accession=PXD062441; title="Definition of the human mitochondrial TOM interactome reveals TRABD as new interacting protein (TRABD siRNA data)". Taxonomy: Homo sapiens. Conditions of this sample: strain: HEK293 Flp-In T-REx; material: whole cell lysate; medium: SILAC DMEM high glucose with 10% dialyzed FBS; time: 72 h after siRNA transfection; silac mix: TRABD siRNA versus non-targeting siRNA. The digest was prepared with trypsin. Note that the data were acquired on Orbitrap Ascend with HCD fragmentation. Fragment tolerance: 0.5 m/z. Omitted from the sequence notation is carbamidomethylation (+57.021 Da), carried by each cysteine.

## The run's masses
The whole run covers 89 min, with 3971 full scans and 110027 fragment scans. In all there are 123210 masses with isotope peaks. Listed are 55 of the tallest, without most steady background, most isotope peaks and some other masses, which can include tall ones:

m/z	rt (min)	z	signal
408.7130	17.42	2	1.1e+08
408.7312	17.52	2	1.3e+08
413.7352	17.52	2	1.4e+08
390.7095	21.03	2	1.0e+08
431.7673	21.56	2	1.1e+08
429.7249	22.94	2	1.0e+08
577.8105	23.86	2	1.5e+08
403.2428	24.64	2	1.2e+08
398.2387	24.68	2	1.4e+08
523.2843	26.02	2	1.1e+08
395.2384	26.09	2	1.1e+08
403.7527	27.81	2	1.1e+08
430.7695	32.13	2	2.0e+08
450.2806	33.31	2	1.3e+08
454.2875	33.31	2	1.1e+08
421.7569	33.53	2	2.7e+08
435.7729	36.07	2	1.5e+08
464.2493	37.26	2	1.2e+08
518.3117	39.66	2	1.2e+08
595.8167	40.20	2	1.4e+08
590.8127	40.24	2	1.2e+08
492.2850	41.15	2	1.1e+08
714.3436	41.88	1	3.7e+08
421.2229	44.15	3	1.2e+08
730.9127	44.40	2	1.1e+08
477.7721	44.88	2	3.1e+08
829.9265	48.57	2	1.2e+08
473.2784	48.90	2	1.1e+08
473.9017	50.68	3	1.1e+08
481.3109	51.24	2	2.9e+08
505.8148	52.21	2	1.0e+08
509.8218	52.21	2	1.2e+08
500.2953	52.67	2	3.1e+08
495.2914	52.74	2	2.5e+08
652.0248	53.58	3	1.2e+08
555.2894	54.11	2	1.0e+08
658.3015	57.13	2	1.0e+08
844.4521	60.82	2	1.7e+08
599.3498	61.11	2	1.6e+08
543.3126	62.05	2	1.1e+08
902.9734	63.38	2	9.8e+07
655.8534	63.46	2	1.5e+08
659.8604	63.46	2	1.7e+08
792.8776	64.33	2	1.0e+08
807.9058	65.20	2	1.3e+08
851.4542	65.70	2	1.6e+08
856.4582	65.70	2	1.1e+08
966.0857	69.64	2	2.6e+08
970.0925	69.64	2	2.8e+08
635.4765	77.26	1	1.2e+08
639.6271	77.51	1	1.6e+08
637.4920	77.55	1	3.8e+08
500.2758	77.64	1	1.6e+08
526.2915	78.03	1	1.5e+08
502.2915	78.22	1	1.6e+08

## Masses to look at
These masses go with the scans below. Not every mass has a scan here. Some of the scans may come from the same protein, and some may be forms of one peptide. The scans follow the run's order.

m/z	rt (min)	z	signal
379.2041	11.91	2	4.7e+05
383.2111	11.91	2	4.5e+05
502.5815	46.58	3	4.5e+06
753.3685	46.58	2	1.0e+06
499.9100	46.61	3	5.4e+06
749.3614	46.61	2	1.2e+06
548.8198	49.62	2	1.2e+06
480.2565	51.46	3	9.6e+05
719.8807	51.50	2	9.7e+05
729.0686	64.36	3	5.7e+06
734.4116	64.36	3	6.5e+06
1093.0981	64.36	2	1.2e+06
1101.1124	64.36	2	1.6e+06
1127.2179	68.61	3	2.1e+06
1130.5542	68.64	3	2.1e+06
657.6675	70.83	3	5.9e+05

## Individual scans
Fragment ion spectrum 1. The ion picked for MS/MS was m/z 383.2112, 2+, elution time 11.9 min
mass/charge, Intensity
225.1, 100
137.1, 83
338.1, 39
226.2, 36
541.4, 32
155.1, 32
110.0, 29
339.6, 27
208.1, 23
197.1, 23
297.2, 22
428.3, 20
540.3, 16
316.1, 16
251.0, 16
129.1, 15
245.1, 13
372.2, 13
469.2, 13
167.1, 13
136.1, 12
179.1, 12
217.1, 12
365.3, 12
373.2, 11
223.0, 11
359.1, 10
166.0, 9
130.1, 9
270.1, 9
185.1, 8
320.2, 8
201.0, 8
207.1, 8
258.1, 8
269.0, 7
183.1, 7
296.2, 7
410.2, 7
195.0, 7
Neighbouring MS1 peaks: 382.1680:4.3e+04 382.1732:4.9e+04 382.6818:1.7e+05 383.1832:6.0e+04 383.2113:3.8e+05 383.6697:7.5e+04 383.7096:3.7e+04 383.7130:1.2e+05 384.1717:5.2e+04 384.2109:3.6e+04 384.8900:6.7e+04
Possible sequences:
* SHIMAAK(+8)	0.99
Peak annotations: 225.1 [b2]; 137.1 [y1-H2O]; 338.1 [b3]; 226.2 [y2]; 541.4 [y5]; 155.1 [y1]; 110.0 [immonium H]; 208.1 [y2-H2O or b2-NH3]; 197.1 [a2]; 297.2 [y3]; 428.3 [y4]; 540.3 [b5]; 469.2 [b4]; 320.2 [b3-H2O]; 207.1 [b2-H2O]; 410.2 [y4-H2O]

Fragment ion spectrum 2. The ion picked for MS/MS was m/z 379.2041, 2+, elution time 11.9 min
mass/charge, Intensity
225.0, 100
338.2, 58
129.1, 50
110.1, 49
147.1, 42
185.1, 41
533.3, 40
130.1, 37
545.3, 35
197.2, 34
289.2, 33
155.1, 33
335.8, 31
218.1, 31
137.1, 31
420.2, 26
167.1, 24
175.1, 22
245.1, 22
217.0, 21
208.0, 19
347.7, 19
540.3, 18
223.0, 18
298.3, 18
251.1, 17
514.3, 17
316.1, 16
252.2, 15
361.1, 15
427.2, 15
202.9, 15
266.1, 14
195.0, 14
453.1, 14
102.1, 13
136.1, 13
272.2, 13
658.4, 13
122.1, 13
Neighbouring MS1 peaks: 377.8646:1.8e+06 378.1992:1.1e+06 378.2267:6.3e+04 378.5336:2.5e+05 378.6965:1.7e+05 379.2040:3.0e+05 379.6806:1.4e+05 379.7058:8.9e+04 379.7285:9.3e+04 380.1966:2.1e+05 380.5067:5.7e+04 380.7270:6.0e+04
Relative to scan 1, the neutral mass is about 8.01 Da lighter. Recurring here: that scan's b2, b3 and b5. Moved by the same mass: that scan's y1 to 147.1, y2 to 218.1, y3 to 289.2, y4 to 420.2, y5 to 533.3.
Possible sequences:
* SHIMAAK	0.99
Peak annotations: 225.0 [b2]; 338.2 [b3]; 129.1 [y1-H2O]; 110.1 [immonium H]; 147.1 [y1]; 533.3 [y5]; 197.2 [a2]; 289.2 [y3]; 335.8 [y6^2+]; 218.1 [y2]; 420.2 [y4]; 540.3 [b5]; 272.2 [y3-NH3]

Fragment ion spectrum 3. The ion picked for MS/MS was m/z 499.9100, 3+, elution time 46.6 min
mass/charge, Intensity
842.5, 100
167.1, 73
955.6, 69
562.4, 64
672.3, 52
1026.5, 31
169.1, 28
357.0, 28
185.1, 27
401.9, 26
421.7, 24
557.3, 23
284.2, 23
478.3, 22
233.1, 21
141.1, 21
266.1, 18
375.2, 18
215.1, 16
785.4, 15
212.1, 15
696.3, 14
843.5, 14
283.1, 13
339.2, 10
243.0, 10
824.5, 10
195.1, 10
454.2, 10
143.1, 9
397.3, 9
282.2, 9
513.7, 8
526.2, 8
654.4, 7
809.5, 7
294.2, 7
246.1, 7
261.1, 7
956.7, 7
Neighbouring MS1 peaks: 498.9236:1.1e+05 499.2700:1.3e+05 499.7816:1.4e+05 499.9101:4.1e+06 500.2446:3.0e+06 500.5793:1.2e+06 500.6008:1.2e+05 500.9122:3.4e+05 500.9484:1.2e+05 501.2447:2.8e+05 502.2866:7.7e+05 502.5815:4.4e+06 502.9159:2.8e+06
Possible sequences:
* EMNPALGIDCLHK	0.99
Peak annotations: 842.5 [y7]; 955.6 [y8]; 562.4 [y10^2+]; 672.3 [y5]; 1026.5 [y9]; 357.0 [b3-H2O or b7^2+]; 421.7 [y7^2+]; 557.3 [y4]; 284.2 [y2]; 478.3 [y8^2+]; 233.1 [a2]; 266.1 [y2-H2O]; 375.2 [b3]; 785.4 [y6]; 696.3 [b7-NH3]; 843.5 [y7 isotope]; 243.0 [b2-H2O]; 454.2 [b4-H2O]; 397.3 [y3]; 513.7 [y9^2+]; 526.2 [b5-NH3]; 654.4 [y5-H2O]; 809.5 [b8-NH3]; 261.1 [b2]; 956.7 [y8 isotope]

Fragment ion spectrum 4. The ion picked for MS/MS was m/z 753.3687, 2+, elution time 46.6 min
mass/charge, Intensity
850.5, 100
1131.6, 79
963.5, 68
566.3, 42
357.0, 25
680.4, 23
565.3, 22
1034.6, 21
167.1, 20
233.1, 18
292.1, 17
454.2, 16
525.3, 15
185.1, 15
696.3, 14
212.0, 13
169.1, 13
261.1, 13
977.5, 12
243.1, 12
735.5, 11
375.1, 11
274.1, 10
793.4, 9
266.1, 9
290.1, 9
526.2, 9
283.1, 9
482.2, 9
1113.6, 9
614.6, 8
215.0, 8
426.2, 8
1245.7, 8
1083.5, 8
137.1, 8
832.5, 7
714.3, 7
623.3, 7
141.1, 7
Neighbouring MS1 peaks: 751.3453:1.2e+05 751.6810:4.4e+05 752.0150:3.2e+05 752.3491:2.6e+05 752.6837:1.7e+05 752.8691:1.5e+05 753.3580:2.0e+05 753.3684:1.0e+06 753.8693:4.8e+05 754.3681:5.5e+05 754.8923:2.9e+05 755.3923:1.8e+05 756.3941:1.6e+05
Against scan 3, this peptide measures about 8.01 Da heavier. The peaks in common include that scan's b2 and b3. Shifted by that mass: scan 3's y2 to 292.1, y4 to 565.3, y5 to 680.4, y6 to 793.4, y7 to 850.5.
Possible sequences:
* EMNPALGIDCLHK(+8)	0.99
Peak annotations: 850.5 [y7]; 1131.6 [y10]; 963.5 [y8]; 566.3 [y10^2+]; 357.0 [b3-H2O]; 680.4 [y5]; 565.3 [y4]; 1034.6 [y9]; 233.1 [a2]; 292.1 [y2]; 454.2 [b4-H2O]; 525.3 [b5-H2O]; 696.3 [b7-NH3]; 261.1 [b2]; 243.1 [b2-H2O]; 375.1 [b3]; 274.1 [y2-H2O]; 793.4 [y6]; 482.2 [y8^2+]; 1113.6 [y10-H2O]; 1245.7 [y11]; 1083.5 [b10-H2O]; 137.1 [y1-H2O]; 832.5 [y7-H2O]; 623.3 [y11^2+]

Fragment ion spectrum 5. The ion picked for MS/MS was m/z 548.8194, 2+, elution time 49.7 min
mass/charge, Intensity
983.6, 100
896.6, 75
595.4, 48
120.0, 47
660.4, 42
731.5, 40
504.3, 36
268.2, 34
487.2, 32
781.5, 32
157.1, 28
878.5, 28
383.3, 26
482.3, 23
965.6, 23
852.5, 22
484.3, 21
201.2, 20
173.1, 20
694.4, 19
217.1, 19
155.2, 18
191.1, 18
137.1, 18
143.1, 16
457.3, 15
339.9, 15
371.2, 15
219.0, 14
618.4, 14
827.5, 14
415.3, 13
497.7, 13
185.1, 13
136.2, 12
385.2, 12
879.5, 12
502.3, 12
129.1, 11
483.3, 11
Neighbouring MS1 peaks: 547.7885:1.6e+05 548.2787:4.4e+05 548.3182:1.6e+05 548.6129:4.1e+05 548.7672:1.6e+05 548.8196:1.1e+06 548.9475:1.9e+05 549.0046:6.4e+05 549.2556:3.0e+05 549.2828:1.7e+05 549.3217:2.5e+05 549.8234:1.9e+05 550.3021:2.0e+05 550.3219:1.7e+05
Possible sequences:
* ISDSVLVDIK(+8)	0.99
Peak annotations: 983.6 [y9]; 896.6 [y8]; 595.4 [y5]; 268.2 [y2]; 781.5 [y7]; 383.3 [y3]; 482.3 [y4]; 965.6 [y9-H2O]; 484.3 [b5-H2O]; 201.2 [b2]; 173.1 [a2]; 694.4 [y6]; 155.2 [y1]; 137.1 [y1-H2O]; 385.2 [b4-H2O]; 502.3 [b5]

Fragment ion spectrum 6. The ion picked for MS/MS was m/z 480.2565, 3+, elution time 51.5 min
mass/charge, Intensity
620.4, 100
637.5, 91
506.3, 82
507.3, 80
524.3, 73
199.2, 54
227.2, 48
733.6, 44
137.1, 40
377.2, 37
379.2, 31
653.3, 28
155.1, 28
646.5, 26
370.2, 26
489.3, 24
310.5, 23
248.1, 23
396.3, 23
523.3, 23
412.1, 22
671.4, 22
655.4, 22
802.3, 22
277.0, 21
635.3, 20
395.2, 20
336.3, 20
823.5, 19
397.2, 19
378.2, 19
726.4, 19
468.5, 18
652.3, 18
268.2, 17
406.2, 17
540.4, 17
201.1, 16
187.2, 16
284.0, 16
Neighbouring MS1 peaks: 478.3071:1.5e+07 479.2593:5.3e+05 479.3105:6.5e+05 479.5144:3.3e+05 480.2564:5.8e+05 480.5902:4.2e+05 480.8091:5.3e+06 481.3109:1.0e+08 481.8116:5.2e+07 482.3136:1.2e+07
Possible sequences:
* EK(+8)FEEMIQQIK(+8)	0.99
Peak annotations: 637.5 [y5]; 506.3 [y4-H2O]; 524.3 [y4]; 137.1 [y1-H2O]; 653.3 [b5-H2O]; 155.1 [y1]; 646.5 [y10-H2O^2+]; 248.1 [b2-H2O]; 396.3 [y3]; 671.4 [b5]; 655.4 [y10^2+]; 802.3 [b6]; 395.2 [b3-H2O]; 336.3 [b5^2+]; 268.2 [y2]

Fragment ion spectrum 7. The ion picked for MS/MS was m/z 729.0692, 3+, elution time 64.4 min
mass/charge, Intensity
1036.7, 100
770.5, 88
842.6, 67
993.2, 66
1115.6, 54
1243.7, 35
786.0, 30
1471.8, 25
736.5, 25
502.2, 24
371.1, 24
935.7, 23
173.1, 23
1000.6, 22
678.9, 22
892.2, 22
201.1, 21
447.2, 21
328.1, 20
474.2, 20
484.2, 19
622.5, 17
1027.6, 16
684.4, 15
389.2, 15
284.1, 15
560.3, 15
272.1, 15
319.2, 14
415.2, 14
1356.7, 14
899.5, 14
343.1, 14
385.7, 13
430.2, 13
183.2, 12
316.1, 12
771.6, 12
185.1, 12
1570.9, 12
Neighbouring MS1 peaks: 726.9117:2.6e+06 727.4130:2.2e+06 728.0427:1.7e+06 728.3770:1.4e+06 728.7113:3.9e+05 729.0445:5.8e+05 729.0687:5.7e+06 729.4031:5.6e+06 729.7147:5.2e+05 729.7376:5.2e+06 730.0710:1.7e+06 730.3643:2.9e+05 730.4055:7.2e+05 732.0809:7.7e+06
Relative to scan 5, the neutral mass is about 1088.56 Da heavier. The peaks in common include that scan's b2 and b5. Shifted by that mass: that scan's y1 to 1243.7 (y11 here), y2 to 1356.7 (y12 here), y3 to 1471.8 (y13 here), y4 to 1570.9 (y14 here).
Possible sequences:
* ISDSVLVDIKDTEPLIQTAK	0.99
Peak annotations: 1036.7 [y19^2+]; 770.5 [y7]; 842.6 [y15^2+]; 993.2 [y18^2+]; 1115.6 [y10]; 1243.7 [y11]; 786.0 [y14^2+]; 1471.8 [y13]; 736.5 [y13^2+]; 502.2 [b5]; 935.7 [y17^2+]; 173.1 [a2]; 1000.6 [y9]; 678.9 [y12^2+]; 892.2 [y16^2+]; 201.1 [b2]; 447.2 [y4]; 474.2 [a5]; 484.2 [b5-H2O]; 622.5 [y11^2+]; 1027.6 [y19-H2O^2+]; 560.3 [y5]; 319.2 [y3]; 415.2 [b8^2+ or y11^3+]; 1356.7 [y12]; 899.5 [y8]; 385.7 [y7^2+]; 430.2 [y4-NH3]; 183.2 [b2-H2O]; 316.1 [b3]; 771.6 [y7 isotope]; 1570.9 [y14]

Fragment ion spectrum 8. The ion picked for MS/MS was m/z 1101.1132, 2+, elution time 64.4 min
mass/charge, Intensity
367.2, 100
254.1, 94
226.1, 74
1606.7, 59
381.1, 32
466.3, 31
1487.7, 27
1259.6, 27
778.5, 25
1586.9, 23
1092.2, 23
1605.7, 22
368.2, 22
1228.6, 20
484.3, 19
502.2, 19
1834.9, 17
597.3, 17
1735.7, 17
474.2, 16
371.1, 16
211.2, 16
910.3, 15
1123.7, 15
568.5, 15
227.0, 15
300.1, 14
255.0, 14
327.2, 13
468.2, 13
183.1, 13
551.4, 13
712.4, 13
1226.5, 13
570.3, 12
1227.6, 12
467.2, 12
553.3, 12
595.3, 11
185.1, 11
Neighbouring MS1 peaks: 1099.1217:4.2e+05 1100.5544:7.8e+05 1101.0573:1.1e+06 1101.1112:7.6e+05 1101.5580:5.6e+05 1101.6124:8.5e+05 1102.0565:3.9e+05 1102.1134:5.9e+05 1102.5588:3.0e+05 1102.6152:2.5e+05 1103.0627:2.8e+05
Compared with scan 7, the neutral mass is about 16.03 Da heavier. Shared peaks include that scan's b5. Shifted by that mass: that scan's y11 to 1259.6, y13 to 1487.7, y14 to 1586.9.
Possible sequences:
* ISDSVLVDIK(+8)DTEPLIQTAK(+8)	0.99
Peak annotations: 226.1 [y2]; 1487.7 [y13]; 1259.6 [y11]; 778.5 [y7]; 1586.9 [y14]; 1092.2 [parent-H2O^2+]; 484.3 [b5-H2O]; 502.2 [b5]; 597.3 [b6-H2O]; 474.2 [a5]; 1123.7 [y10]; 568.5 [y5]; 327.2 [y3]; 183.1 [b2-H2O]; 551.4 [y5-NH3]; 712.4 [b13^2+]; 553.3 [y10-H2O^2+]

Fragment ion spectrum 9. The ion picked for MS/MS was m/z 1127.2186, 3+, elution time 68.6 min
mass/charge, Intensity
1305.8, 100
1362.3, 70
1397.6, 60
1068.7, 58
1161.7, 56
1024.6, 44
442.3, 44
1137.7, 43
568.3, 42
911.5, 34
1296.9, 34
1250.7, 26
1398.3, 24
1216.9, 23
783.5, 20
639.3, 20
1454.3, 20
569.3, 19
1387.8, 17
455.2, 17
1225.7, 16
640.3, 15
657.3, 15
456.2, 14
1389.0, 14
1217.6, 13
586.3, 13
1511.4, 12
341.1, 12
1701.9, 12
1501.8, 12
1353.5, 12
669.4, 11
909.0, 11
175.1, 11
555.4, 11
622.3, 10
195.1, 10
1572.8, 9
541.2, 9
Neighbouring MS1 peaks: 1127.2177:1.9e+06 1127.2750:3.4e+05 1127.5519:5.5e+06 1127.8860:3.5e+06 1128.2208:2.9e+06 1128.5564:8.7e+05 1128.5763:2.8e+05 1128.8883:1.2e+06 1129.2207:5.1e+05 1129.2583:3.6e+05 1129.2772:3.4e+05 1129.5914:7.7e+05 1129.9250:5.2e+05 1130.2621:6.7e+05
Possible sequences:
* ETGANLAICQWGFDDEANHLLLQNNLPAVR	0.99
Peak annotations: 1305.8 [y22^2+]; 1362.3 [y23^2+]; 1397.6 [y24^2+]; 1068.7 [y19^2+]; 1161.7 [y20^2+]; 1024.6 [y9]; 442.3 [y4]; 1137.7 [y10]; 568.3 [y15^3+ or b6-H2O]; 911.5 [y8]; 1250.7 [y11]; 783.5 [y7]; 639.3 [b7-H2O]; 1454.3 [y25^2+]; 1387.8 [y12]; 455.2 [b5-H2O]; 1225.7 [y21^2+]; 657.3 [b7]; 586.3 [b6]; 1511.4 [y26^2+]; 341.1 [b4-H2O]; 1701.9 [y15]; 1501.8 [y13]; 669.4 [y6]; 909.0 [y16^2+]; 175.1 [y1]; 555.4 [y5]; 1572.8 [y14]

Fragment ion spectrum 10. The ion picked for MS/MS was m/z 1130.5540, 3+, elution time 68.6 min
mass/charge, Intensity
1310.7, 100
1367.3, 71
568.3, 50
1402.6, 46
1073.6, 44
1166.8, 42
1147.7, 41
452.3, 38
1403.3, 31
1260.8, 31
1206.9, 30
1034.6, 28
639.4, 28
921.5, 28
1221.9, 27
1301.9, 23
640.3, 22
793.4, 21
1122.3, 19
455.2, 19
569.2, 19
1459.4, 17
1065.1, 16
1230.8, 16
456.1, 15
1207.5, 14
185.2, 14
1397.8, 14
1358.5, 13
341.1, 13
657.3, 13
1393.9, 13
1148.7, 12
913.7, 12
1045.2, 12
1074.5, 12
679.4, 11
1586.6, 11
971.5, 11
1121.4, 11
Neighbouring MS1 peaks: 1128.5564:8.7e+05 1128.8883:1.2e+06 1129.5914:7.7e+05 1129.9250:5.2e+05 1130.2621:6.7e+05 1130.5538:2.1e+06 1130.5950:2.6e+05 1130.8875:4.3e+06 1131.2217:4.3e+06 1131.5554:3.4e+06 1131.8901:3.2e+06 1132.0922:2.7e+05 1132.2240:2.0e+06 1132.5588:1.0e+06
Against scan 9, the neutral mass is about 10.01 Da heavier. Recurring here: scan 9's b7. Moved by the same mass: that scan's y1 to 185.2, y4 to 452.3, y6 to 679.4, y7 to 793.4, y8 to 921.5.
Possible sequences:
* ETGANLAICQWGFDDEANHLLLQNNLPAVR(+10)	0.99
Peak annotations: 1310.7 [y22^2+]; 1367.3 [y23^2+]; 568.3 [b6-H2O]; 1402.6 [y24^2+]; 1073.6 [y19^2+]; 1166.8 [y20^2+]; 1147.7 [y10]; 452.3 [y4]; 1260.8 [y11]; 1034.6 [y9]; 639.4 [b7-H2O]; 921.5 [y8]; 793.4 [y7]; 1122.3 [b20^2+]; 455.2 [b5-H2O]; 1459.4 [y25^2+]; 1230.8 [y21^2+]; 185.2 [y1]; 1397.8 [y12]; 341.1 [b4-H2O]; 657.3 [b7]; 1393.9 [y24-H2O^2+]; 1148.7 [y10 isotope]; 1045.2 [y18^2+]; 679.4 [y6]; 971.5 [y17^2+]

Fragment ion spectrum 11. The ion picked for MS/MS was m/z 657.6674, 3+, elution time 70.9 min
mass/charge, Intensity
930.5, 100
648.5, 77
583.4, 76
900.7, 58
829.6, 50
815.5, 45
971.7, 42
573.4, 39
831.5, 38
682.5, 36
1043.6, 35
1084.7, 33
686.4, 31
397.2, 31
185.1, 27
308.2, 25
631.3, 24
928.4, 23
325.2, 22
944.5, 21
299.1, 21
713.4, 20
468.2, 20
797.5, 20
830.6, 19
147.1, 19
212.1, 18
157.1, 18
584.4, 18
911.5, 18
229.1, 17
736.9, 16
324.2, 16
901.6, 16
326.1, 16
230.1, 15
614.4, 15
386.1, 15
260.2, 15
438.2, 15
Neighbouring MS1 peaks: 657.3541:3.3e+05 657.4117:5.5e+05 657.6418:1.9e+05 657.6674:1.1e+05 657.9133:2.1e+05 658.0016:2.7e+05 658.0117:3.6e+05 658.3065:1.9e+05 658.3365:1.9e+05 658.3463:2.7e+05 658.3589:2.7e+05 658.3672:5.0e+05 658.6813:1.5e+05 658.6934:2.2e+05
Possible sequences:
* QMAEIAVNAVLTVADMER(+10)	0.90
Peak annotations: 829.6 [b16^2+]; 573.4 [b5]; 831.5 [y7]; 1043.6 [y9]; 185.1 [y1]; 631.3 [y5]; 928.4 [b9]; 944.5 [y8]; 713.4 [y6-NH3]; 614.4 [y5-NH3]; 260.2 [b2]

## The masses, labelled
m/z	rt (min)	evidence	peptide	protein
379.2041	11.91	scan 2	SHIMAAK	CCT5
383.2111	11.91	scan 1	SHIMAAK(+8)	CCT5
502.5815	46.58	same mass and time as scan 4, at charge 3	EMNPALGIDCLHK(+8)	CCT5
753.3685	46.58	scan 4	EMNPALGIDCLHK(+8)	CCT5
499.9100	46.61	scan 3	EMNPALGIDCLHK	CCT5
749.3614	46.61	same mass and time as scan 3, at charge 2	EMNPALGIDCLHK	CCT5
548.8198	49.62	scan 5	ISDSVLVDIK(+8)	CCT5
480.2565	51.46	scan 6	EK(+8)FEEMIQQIK(+8)	CCT5
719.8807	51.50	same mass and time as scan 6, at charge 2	EK(+8)FEEMIQQIK(+8)	CCT5
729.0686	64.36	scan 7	ISDSVLVDIKDTEPLIQTAK	CCT5
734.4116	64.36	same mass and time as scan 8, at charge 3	ISDSVLVDIK(+8)DTEPLIQTAK(+8)	CCT5
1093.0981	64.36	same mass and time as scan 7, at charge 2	ISDSVLVDIKDTEPLIQTAK	CCT5
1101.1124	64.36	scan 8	ISDSVLVDIK(+8)DTEPLIQTAK(+8)	CCT5
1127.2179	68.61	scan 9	ETGANLAICQWGFDDEANHLLLQNNLPAVR	CCT5
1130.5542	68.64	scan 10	ETGANLAICQWGFDDEANHLLLQNNLPAVR(+10)	CCT5
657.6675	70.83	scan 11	QMAEIAVNAVLTVADMER(+10)	CCT5

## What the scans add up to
- Scans 1, 2, 3, 4, 5, 6, 7, 8, 9, 10 and 11: 7 peptides of T-complex protein 1 subunit epsilon (CCT5, P48643). These scans cover residues 36-42, 151-170, 184-201, 283-323 and 484-496 of its 541 residues.